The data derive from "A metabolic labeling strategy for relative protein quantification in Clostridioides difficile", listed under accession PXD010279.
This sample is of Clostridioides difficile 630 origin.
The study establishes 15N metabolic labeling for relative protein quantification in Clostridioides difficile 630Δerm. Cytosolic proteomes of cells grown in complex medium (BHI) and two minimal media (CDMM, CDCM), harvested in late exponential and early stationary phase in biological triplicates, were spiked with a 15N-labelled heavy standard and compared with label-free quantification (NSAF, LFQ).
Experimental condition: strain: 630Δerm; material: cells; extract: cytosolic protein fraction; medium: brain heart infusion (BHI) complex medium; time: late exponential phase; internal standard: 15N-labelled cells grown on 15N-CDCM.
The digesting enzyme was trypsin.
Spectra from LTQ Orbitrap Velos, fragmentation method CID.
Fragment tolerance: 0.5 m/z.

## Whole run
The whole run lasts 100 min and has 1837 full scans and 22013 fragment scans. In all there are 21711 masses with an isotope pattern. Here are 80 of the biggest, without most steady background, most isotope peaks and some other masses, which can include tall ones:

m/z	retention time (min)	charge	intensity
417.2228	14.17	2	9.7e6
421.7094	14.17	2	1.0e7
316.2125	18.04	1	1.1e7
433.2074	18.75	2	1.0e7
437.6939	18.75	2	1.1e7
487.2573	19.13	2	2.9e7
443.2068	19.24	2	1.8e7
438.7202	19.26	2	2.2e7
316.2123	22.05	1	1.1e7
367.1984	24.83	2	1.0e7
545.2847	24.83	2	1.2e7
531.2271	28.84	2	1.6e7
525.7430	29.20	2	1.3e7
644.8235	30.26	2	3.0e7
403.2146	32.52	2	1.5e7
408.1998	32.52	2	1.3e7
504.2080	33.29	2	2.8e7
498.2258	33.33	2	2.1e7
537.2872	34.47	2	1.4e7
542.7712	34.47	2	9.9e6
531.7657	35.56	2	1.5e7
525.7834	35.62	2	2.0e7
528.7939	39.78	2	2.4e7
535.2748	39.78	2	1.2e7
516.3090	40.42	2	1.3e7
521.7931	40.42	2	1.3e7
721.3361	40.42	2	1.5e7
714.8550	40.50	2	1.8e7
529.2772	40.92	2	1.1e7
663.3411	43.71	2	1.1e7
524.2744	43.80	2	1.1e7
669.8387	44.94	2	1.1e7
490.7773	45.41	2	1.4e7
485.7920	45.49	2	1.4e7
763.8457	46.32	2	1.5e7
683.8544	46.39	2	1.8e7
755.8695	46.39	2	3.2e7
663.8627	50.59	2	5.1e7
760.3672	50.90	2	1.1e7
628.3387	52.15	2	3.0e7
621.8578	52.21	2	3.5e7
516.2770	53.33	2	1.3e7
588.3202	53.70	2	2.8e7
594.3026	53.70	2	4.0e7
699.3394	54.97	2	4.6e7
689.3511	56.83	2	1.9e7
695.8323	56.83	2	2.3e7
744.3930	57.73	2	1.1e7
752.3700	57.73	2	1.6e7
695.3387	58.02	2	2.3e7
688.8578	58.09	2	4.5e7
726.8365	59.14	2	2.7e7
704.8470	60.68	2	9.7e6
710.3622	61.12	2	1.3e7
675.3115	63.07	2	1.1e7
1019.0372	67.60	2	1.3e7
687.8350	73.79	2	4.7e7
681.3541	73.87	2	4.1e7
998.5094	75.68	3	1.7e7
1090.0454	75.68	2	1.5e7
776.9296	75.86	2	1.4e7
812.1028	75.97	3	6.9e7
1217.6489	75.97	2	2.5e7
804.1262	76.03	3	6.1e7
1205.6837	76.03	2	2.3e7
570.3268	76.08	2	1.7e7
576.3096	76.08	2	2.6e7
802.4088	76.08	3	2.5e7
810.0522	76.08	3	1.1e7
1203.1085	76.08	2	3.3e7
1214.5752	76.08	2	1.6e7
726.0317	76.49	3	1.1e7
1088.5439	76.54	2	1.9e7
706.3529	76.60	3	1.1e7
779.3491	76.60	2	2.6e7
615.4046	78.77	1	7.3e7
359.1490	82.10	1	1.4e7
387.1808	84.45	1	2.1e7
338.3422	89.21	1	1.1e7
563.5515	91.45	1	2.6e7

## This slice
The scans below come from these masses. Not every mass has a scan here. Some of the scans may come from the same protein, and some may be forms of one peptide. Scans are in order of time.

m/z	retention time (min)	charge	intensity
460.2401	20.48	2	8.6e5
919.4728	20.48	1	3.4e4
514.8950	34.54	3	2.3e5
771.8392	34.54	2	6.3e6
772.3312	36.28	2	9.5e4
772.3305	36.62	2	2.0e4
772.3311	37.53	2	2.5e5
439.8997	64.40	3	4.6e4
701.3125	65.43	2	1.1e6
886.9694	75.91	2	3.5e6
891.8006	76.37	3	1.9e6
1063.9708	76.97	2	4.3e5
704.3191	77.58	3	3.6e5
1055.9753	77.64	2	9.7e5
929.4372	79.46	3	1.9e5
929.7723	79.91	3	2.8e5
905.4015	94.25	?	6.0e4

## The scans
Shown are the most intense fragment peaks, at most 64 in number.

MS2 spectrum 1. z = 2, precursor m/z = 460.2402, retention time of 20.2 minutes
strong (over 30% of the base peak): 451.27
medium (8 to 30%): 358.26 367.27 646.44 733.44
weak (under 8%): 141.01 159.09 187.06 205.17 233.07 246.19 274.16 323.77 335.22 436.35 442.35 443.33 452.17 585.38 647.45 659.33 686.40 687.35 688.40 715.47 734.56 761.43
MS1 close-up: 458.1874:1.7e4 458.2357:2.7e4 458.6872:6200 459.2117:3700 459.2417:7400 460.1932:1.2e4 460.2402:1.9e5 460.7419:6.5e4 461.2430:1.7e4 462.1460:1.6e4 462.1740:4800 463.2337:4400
Best candidate: GESPLTTSK
Est. probability: 0.99
Alternatives: none found
Source protein: Leucine--tRNA ligase (leuS, Q182K8)
Peak identities:
451.27: precursor-H2O++
733.44: y7
358.26: y7-H2O++
646.44: y6
367.27: y7++
187.06: b2
274.16: b3
686.40: b7
734.56: y7 M+1
335.22: y3
647.45: y6 M+1
585.38: b6

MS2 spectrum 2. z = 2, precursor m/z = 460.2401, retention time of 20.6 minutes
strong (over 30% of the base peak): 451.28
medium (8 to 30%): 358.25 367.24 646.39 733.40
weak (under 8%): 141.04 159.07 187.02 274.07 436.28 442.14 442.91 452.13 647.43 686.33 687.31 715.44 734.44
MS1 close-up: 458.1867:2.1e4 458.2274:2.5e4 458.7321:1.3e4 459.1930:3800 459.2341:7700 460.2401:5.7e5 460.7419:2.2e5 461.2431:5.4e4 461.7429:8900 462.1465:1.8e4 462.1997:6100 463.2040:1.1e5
The same precursor as scan 1 and at about the same time. The peaks in common include scan 1's b2, b3, b7, y6, y7 and y7++.
Best candidate: GESPLTTSK
Est. probability: 0.99
Alternatives: none found
Source protein: Leucine--tRNA ligase (leuS, Q182K8)
Peak identities:
451.28: precursor-H2O++
733.40: y7
358.25: y7-H2O++
646.39: y6
367.24: y7++
187.02: b2
274.07: b3
734.44: y7 M+1
647.43: y6 M+1
159.07: a2
715.44: y7-H2O
686.33: b7

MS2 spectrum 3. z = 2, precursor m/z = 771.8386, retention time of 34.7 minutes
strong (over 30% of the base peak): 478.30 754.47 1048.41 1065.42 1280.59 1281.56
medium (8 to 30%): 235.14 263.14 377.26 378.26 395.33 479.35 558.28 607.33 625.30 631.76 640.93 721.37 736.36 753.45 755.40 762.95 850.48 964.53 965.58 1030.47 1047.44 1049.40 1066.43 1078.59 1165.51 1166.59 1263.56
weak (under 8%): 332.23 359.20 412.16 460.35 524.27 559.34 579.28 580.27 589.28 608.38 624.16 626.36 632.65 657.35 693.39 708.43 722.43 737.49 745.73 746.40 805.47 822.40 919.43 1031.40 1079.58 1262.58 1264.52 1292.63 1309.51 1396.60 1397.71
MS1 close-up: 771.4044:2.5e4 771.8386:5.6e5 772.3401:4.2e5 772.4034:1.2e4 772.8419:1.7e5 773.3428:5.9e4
Best candidate: YVDSNNENEPFSK
Est. probability: 0.99
Alternatives: none found
Source protein: Leucine--tRNA ligase (leuS, Q182K8)
Peak identities:
478.30: y4
1280.59: y11
1065.42: b9
1281.56: y11 M+1
1048.41: b9-NH3
964.53: y8
721.37: y6
1165.51: y10
640.93: y11++
479.35: y4 M+1
762.95: precursor-H2O++
850.48: y7
1263.56: y11-NH3
1066.43: b9 M+1
607.33: y5
1166.59: y10 M+1
1078.59: y9
235.14: a2
631.76: y11-H2O++
263.14: b2
1049.40: b9-NH3 M+1
1047.44: b9-H2O
965.58: y8 M+1
1396.60: b12
1309.51: b11
579.28: b5
1264.52: y11-NH3 M+1
722.43: y6 M+1
1079.58: y9 M+1
1262.58: y11-H2O
1292.63: b11-NH3
919.43: b8-NH3
460.35: y4-H2O
822.40: b7
805.47: b7-NH3
608.38: y5 M+1
1397.71: b12 M+1
589.28: y5-H2O
693.39: b6

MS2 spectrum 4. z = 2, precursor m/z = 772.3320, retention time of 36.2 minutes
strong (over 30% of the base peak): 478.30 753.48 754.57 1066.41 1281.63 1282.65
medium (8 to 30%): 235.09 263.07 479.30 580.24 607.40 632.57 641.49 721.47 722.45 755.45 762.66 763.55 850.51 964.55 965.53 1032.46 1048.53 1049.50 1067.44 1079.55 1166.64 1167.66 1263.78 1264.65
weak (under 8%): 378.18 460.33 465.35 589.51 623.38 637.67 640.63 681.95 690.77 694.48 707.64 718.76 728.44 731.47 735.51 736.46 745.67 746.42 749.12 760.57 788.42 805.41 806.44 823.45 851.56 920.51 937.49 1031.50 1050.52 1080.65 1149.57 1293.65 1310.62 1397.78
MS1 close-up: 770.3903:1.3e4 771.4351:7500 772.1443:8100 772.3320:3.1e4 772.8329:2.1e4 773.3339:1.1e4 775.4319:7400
Compared with scan 3, the neutral mass is about 0.99 Da heavier. The peaks in common include that scan's y4, y5, y6, y7 and y8.
Best candidate: YVDSN[+0.9840]NENEPFSK
Est. probability: 0.95
Alternatives: none found
Source protein: Leucine--tRNA ligase (leuS, Q182K8)
Peak identities:
1281.63: y11
478.30: y4
1066.41: b9
1282.65: y11 M+1
1049.50: b9-NH3
964.55: y8
1166.64: y10
721.47: y6
1067.44: b9 M+1
763.55: precursor-H2O++
641.49: y11++
1079.55: y9
235.09: a2
479.30: y4 M+1
1048.53: b9-H2O
1264.65: y11-NH3
850.51: y7
580.24: b5
607.40: y5
1167.66: y10 M+1
965.53: y8 M+1
722.45: y6 M+1
632.57: y11-H2O++
378.18: b3
1050.52: b9-NH3 M+1
1080.65: y9 M+1
937.49: b8
1310.62: b11
806.44: b7-NH3
823.45: b7
694.48: b6
805.41: b7-H2O
460.33: y4-H2O
851.56: y7 M+1
1293.65: b11-NH3
589.51: y5-H2O
1149.57: y10-NH3
1397.78: b12
920.51: b8-NH3
465.35: b4

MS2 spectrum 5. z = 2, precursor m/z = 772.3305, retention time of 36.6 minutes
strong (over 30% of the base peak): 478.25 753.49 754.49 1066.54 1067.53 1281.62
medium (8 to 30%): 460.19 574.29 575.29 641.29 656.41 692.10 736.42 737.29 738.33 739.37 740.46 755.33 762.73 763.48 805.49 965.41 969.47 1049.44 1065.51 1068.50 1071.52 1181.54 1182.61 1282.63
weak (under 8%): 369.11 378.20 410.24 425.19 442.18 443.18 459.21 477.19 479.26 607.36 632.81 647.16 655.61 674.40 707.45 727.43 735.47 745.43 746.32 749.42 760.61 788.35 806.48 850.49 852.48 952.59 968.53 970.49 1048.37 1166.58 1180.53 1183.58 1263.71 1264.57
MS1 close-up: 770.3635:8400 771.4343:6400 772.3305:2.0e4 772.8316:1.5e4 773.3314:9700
Same precursor as scan 4 and at about the same time. A modification may sit on another residue here, which would move the fragments between the two sites. Recurring here: scan 4's b3, b9, y4, y5, y7, y10, y11 and y11++.
Best candidate: YVDSNN[+0.9840]ENEPFSK
Est. probability: 0.60
Alternatives: YVDSN[+0.9840]NENEPFSK [0.10]
Positional isomers that this scan does not fully resolve.
Source protein: Leucine--tRNA ligase (leuS, Q182K8), if the peptide is right
Peak identities (top candidate):
1066.54: b9
1067.53: b9 M+1
478.25: y4
1281.62: y11
460.19: y4-H2O
1282.63: y11 M+1
1049.44: b9-NH3
641.29: y11++
805.49: b7-H2O
965.41: y8
1048.37: b9-H2O
1166.58: y10
1263.71: y11-H2O
479.26: y4 M+1
850.49: y7
378.20: b3
607.36: y5

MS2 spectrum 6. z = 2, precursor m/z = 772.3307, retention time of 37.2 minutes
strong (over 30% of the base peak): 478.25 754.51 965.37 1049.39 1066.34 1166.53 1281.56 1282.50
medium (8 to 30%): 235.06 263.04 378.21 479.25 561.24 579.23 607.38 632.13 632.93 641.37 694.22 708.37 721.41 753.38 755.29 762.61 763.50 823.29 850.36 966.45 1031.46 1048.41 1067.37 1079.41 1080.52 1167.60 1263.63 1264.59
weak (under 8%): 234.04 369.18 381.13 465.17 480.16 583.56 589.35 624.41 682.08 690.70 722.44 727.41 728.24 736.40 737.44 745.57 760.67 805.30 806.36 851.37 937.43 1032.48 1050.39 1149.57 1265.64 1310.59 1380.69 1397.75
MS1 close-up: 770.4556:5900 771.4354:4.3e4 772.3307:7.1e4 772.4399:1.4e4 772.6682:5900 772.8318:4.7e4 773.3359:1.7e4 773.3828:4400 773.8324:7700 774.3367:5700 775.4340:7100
Same precursor as scan 4. A modification may sit on another residue here, which would move the fragments between the two sites. The peaks in common include scan 4's y4, y5, y6, y7, y9, y10, y11 and y11++.
Best candidate: YVDSNN[+0.9840]ENEPFSK
Est. probability: 0.98
Alternatives: none found
Source protein: Leucine--tRNA ligase (leuS, Q182K8)
Peak identities:
478.25: y4
1281.56: y11
965.37: y8
1066.34: b9
1282.50: y11 M+1
1049.39: b9-NH3
1166.53: y10
721.41: y6
1079.41: y9
966.45: y8 M+1
641.37: y11++
479.25: y4 M+1
763.50: precursor-H2O++
235.06: a2
850.36: y7
1067.37: b9 M+1
378.21: b3
607.38: y5
1048.41: b9-H2O
579.23: b5
1080.52: y9 M+1
263.04: b2
1167.60: y10 M+1
694.22: b6
561.24: b5-H2O
823.29: b7
1310.59: b11
851.37: y7 M+1
690.70: y12++
722.44: y6 M+1
806.36: b7-NH3
1050.39: b9-NH3 M+1
589.35: y5-H2O
937.43: b8
381.13: y3
465.17: b4
1149.57: y10-NH3
234.04: y2
805.30: b7-H2O

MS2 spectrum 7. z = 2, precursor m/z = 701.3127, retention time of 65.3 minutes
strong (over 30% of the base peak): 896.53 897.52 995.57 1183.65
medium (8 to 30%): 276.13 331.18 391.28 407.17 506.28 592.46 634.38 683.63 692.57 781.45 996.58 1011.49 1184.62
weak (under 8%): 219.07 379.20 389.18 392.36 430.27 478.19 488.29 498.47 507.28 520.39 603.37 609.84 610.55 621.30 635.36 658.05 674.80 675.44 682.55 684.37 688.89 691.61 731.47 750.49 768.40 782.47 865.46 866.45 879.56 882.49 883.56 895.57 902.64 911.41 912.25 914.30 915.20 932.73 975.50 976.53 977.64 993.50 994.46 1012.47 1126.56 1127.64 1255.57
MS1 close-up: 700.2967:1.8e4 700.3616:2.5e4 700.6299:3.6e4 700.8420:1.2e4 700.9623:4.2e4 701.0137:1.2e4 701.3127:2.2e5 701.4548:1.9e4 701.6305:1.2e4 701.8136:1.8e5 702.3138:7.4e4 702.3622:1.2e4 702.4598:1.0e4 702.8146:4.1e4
Best candidate: SMGMVDFNEPFK
Est. probability: 0.99
Alternatives: none found
Source protein: Leucine--tRNA ligase (leuS, Q182K8)
Peak identities:
896.53: y7
995.57: y8
1183.65: y10
897.52: y7 M+1
996.58: y8 M+1
1184.62: y10 M+1
781.45: y6
391.28: y3
506.28: b5
592.46: y10++
1011.49: b9
634.38: y5
276.13: b3
407.17: b4
692.57: precursor-H2O++
520.39: y4
621.30: b6
994.46: b9-NH3
488.29: b5-H2O
1012.47: b9 M+1
389.18: b4-H2O
658.05: y11++
865.46: b8-NH3
1126.56: y9
782.47: y6 M+1
498.47: y8++
882.49: b8
219.07: b2
478.19: a5
379.20: a4
1255.57: b11
603.37: b6-H2O
993.50: b9-H2O
768.40: b7
1127.64: y9 M+1
750.49: b7-H2O
883.56: b8 M+1
392.36: y3 M+1
507.28: b5 M+1
635.36: y5 M+1
866.45: b8-NH3 M+1

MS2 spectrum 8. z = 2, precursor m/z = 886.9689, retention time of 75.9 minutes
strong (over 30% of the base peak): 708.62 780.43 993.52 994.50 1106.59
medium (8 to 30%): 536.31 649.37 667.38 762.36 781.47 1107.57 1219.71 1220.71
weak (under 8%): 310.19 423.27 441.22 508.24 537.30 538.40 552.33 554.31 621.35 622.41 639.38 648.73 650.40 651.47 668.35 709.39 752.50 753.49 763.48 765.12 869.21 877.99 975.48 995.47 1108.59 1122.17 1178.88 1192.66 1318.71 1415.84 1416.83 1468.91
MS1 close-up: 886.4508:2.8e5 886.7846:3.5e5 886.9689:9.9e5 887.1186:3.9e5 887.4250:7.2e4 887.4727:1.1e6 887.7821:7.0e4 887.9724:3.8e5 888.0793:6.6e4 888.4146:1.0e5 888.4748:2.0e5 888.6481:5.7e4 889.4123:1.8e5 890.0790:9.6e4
Best candidate: EDLPVLLPTDVEFTGK
Est. probability: 0.99
Alternatives: none found
Source protein: Leucine--tRNA ligase (leuS, Q182K8)
Peak identities:
993.52: y9
994.50: y9 M+1
708.62: y13++
1106.59: y10
780.43: b7
1107.57: y10 M+1
1219.71: y11
649.37: b6-H2O
667.38: b6
762.36: b7-H2O
781.47: b7 M+1
1220.71: y11 M+1
536.31: b5-H2O
765.12: y14++
1415.84: y13
1416.83: y13 M+1
554.31: b5
668.35: b6 M+1
752.50: a7
975.48: y9-H2O
537.30: b5-H2O M+1
1192.66: b11

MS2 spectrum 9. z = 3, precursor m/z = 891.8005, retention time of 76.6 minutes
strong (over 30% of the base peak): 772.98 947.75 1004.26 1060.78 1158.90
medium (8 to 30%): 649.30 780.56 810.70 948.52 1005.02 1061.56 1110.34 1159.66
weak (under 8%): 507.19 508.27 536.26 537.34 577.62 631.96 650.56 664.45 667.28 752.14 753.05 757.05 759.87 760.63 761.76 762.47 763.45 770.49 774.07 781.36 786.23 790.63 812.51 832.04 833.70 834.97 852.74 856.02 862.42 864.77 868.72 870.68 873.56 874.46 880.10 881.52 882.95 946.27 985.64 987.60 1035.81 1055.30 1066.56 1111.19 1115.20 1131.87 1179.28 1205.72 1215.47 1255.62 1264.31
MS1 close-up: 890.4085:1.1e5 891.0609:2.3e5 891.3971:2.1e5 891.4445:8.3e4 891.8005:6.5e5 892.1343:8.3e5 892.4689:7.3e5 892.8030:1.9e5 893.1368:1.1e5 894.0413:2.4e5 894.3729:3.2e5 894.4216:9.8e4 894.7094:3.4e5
Relative to scan 8, this peptide measures about 900.46 Da heavier. The peaks in common include that scan's b6 and b7. Moved by the same mass, divided by the ion's charge: that scan's y13++ to 1158.90 (y22++ here), y14++ to 1215.47 (y23++ here).
Best candidate: EDLPVLLPTDVEFTGKGESPLTTSK
Est. probability: 0.90
Alternatives: none found
Source protein: Leucine--tRNA ligase (leuS, Q182K8)
Peak identities:
947.75: y18++
772.98: y22+++
1158.90: y22++
1004.26: y19++
1060.78: y20++
810.70: y23+++
1110.34: y21++
649.30: b6-H2O
780.56: b7
536.26: b5-H2O
762.47: b7-H2O
667.28: b6
763.45: b7-H2O M+1
1215.47: y23++
537.34: b5-H2O M+1

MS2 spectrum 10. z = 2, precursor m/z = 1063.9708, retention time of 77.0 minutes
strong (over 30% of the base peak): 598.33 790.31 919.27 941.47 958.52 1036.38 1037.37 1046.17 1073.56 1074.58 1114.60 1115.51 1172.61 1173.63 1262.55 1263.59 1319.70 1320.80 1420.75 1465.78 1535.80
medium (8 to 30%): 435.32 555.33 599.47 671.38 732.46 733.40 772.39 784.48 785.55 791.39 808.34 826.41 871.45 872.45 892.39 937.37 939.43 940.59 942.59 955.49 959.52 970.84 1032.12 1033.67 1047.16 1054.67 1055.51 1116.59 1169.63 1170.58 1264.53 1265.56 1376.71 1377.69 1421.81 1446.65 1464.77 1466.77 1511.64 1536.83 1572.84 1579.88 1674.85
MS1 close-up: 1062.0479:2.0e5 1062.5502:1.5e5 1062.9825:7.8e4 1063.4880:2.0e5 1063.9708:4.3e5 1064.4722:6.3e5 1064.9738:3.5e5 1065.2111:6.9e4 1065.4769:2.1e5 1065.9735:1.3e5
Best candidate: EVDTM[+15.9949]DTFVDSSWYFLR
Est. probability: 0.99
Alternatives: none found
Source protein: Leucine--tRNA ligase (leuS, Q182K8)
Peak identities:
1073.56: y8
1172.61: y9
958.52: y7
1074.58: y8 M+1
1319.70: y10
1173.63: y9 M+1
790.31: b7-H2O
1535.80: y12
1320.80: y10 M+1
598.33: y4
1420.75: y11
940.59: y7-H2O
784.48: y5
937.37: b8-H2O
1421.81: y11 M+1
435.32: y3
955.49: b8
959.52: y7 M+1
871.45: y6
1536.83: y12 M+1
808.34: b7
785.55: y5 M+1
599.47: y4 M+1
1169.63: b10
1511.64: b13-H2O
892.39: y14++
1170.58: b10 M+1
791.39: b7-H2O M+1

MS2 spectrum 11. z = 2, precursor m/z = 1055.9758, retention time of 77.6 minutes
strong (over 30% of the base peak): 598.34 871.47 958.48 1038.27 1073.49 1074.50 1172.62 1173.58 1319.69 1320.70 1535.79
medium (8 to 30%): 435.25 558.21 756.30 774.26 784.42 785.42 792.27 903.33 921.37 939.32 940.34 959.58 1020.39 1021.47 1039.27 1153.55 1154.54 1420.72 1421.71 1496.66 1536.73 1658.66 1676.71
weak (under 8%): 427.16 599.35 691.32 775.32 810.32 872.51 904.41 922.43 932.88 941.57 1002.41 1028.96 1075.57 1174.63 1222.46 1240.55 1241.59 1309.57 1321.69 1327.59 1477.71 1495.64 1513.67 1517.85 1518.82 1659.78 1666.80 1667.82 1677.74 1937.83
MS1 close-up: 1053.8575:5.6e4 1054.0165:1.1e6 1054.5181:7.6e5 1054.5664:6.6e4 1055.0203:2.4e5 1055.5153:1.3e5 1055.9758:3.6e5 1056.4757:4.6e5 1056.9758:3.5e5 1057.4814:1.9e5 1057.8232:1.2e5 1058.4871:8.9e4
Compared with scan 10, this peptide measures about 15.99 Da lighter. Recurring here: that scan's y5, y6, y7, y8, y9, y10, y11 and y12. Moved by the same mass: that scan's b7 to 792.27, b8 to 939.32, b10 to 1153.55.
Best candidate: EVDTMDTFVDSSWYFLR
Est. probability: 0.99
Alternatives: none found
Source protein: Leucine--tRNA ligase (leuS, Q182K8)
Peak identities:
1073.49: y8
1172.62: y9
1038.27: b9
1319.69: y10
1074.50: y8 M+1
1173.58: y9 M+1
1535.79: y12
958.48: y7
1320.70: y10 M+1
598.34: y4
871.47: y6
1420.72: y11
1536.73: y12 M+1
1020.39: b9-H2O
939.32: b8
784.42: y5
921.37: b8-H2O
1421.71: y11 M+1
774.26: b7-H2O
1153.55: b10
435.25: y3
792.27: b7
959.58: y7 M+1
1039.27: b9 M+1
940.34: b8 M+1
785.42: y5 M+1
1676.71: b14
1658.66: b14-H2O
558.21: b5-H2O
1021.47: b9-H2O M+1
427.16: b4-H2O
1677.74: b14 M+1
1309.57: b12-H2O
872.51: y6 M+1
1240.55: b11
691.32: b6
599.35: y4 M+1
1495.64: b13-H2O
1659.78: b14-H2O M+1
1666.80: y13
1518.82: y12-NH3
922.43: b8-H2O M+1
1667.82: y13 M+1
1222.46: b11-H2O
1517.85: y12-H2O
932.88: y15-H2O++
1513.67: b13
1327.59: b12
1241.59: b11 M+1

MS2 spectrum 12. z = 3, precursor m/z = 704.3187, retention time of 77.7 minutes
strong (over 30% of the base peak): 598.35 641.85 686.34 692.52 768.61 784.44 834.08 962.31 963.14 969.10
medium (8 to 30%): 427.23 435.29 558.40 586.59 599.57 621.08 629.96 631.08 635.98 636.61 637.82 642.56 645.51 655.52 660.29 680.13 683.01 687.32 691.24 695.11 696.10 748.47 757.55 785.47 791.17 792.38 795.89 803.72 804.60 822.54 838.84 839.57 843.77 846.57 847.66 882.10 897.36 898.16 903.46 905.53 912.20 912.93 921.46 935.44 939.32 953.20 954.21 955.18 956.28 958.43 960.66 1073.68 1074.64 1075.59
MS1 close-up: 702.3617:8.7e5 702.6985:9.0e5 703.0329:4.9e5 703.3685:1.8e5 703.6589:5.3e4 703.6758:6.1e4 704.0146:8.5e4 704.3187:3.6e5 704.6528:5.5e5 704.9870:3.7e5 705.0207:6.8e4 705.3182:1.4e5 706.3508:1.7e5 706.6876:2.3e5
Same neutral mass as scan 11, at another charge and at about the same time. Shared peaks include that scan's b6, b7, b8, y3, y4, y5 and y7.
Best candidate: EVDTMDTFVDSSWYFLR
Est. probability: 0.99
Alternatives: none found
Source protein: Leucine--tRNA ligase (leuS, Q182K8)
Peak identities:
598.35: y4
768.61: y12++
784.44: y5
834.08: y13++
969.10: b16++
691.24: b6
435.29: y3
838.84: b14++
939.32: b8
785.47: y5 M+1
427.23: b4-H2O
660.29: y10++
958.43: y7
757.55: b13++
792.38: b7

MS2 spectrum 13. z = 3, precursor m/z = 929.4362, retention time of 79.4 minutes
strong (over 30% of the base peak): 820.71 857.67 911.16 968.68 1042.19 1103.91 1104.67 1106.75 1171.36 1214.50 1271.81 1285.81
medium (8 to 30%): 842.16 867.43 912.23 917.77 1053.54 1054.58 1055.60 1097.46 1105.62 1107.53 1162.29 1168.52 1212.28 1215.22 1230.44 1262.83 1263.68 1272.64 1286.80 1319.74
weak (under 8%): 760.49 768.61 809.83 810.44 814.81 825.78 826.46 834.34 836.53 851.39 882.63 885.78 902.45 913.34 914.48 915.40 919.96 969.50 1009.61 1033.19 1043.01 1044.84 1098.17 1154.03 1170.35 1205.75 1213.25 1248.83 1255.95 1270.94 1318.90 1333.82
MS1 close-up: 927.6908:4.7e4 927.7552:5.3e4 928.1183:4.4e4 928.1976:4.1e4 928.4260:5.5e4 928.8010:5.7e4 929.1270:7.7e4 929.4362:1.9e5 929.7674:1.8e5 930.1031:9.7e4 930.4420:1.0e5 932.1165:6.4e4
Best candidate: MINSEEFN[+0.9840]GLDASEGFEGIIDKLEK
Est. probability: 0.90
Alternatives: none found
Source protein: Leucine--tRNA ligase (leuS, Q182K8)
Peak identities:
1271.81: y23++
1042.19: y19++
968.68: y18++
1106.75: y20++
911.16: y17++
1171.36: y21++
1214.50: y22++
1262.83: y23-H2O++
1162.29: y21-H2O++
851.39: b7
882.63: y16++
768.61: y14++
834.34: b7-NH3
1248.83: y11

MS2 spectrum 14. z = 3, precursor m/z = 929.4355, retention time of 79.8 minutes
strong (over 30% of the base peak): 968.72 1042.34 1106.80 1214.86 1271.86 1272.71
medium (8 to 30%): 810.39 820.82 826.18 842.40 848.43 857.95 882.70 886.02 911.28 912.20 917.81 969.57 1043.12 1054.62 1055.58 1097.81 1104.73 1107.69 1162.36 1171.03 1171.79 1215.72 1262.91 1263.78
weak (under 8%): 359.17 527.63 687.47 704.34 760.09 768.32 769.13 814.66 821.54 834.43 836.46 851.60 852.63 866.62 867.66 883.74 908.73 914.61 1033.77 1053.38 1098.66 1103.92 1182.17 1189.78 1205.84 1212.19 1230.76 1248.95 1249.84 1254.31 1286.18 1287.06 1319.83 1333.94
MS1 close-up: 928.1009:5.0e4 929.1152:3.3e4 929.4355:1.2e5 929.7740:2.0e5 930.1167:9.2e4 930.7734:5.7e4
The same precursor as scan 13 and at about the same time. Shared peaks include scan 13's y16++, y17++, y18++, y19++, y20++, y21++, y22++ and y23++.
Best candidate: MINSEEFN[+0.9840]GLDASEGFEGIIDKLEK
Est. probability: 0.65
Alternatives: none found
Source protein: Leucine--tRNA ligase (leuS, Q182K8), if the peptide is right
Peak identities:
1271.86: y23++
1042.34: y19++
968.72: y18++
1106.80: y20++
1214.86: y22++
911.28: y17++
810.39: y22+++
1171.03: y21++
848.43: y23+++
886.02: y24+++
882.70: y16++
826.18: y15++
704.34: b6
1230.76: y11-H2O
359.17: b3
768.32: y14++

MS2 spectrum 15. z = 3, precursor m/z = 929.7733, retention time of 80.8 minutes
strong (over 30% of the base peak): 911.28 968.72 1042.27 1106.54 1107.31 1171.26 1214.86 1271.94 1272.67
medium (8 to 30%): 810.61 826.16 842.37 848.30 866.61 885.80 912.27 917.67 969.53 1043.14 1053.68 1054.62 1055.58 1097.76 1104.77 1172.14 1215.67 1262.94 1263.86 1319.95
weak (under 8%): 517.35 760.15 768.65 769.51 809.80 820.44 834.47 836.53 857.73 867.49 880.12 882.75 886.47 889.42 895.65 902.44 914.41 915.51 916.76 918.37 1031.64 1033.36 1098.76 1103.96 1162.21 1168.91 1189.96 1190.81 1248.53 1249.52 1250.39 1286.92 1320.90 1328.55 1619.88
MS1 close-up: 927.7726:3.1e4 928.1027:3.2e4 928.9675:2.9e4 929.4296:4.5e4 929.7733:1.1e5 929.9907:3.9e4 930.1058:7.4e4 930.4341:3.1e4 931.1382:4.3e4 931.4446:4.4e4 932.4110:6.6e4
Best candidate: MIDSEEFN[+0.9840]GLDASEGFEGIIDKLEK
Est. probability: 0.60
Alternatives: none found
Source protein: Leucine--tRNA ligase (leuS, Q182K8) (or a close relative), if the peptide is right
Peak identities:
1271.94: y23++
1042.27: y19++
968.72: y18++
1214.86: y22++
1106.54: y20++
1171.26: y21++
911.28: y17++
1097.76: y20-H2O++
826.16: y15++
1319.95: y24-H2O++ or y24-NH3++
768.65: y14++
882.75: y16++
1328.55: y24++
834.47: b7-H2O
517.35: y4

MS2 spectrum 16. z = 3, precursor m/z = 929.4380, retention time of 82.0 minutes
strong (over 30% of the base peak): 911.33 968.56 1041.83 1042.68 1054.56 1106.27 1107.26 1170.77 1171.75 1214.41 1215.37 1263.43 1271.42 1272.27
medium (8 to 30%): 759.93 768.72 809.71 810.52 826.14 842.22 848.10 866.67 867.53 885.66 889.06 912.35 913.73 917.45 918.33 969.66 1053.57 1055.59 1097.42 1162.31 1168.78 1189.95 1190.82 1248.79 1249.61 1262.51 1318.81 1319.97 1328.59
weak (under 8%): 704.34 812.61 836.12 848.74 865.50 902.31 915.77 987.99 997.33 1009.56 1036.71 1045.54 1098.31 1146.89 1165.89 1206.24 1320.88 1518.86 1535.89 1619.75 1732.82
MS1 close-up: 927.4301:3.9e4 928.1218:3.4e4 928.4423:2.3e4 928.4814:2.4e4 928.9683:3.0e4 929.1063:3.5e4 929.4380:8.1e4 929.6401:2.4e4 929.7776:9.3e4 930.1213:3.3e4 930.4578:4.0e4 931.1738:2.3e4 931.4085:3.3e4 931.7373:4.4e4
Best candidate: MIDSEEFNGLDASEGFEGIIDKLEK
Est. probability: 0.99
Alternatives: none found
Source protein: Leucine--tRNA ligase (leuS, Q182K8) (or a close relative)
Peak identities:
1271.42: y23++
1106.27: y20++
911.33: y17++
1214.41: y22++
1041.83: y19++
1170.77: y21++
848.10: y23+++
826.14: y15++
1328.59: y24++
768.72: y14++
1248.79: y11
915.77: y8
1518.86: y14-NH3
1535.89: y14

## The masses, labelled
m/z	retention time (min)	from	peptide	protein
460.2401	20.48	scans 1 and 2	GESPLTTSK	leuS
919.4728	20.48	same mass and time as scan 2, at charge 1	GESPLTTSK	leuS
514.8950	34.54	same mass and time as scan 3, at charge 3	YVDSNNENEPFSK	leuS
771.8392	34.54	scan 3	YVDSNNENEPFSK	leuS
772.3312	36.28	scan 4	YVDSN[+0.9840]NENEPFSK	leuS
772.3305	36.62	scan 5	YVDSNN[+0.9840]ENEPFSK (uncertain)	leuS, if the peptide is right
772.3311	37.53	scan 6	YVDSNN[+0.9840]ENEPFSK	leuS
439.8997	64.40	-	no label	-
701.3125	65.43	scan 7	SMGMVDFNEPFK	leuS
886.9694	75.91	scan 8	EDLPVLLPTDVEFTGK	leuS
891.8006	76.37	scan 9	EDLPVLLPTDVEFTGKGESPLTTSK	leuS
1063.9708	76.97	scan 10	EVDTM[+15.9949]DTFVDSSWYFLR	leuS
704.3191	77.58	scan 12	EVDTMDTFVDSSWYFLR	leuS
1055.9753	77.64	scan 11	EVDTMDTFVDSSWYFLR	leuS
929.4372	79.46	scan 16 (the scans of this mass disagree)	MIDSEEFNGLDASEGFEGIIDKLEK	leuS (or a close relative)
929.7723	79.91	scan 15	MIDSEEFN[+0.9840]GLDASEGFEGIIDKLEK (uncertain)	leuS (or a close relative), if the peptide is right
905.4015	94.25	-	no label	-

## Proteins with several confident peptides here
- Scans 1, 2, 3, 4, 6, 7, 8, 9, 10, 11, 12, 13 and 16: 8 peptides of Leucine--tRNA ligase (leuS, Q182K8). These scans cover residues 369-393, 436-460, 477-506 and 541-552 of its 806 residues. 1 of the peptides could also come from a close relative. Scans 5, 14 and 15 may belong here too.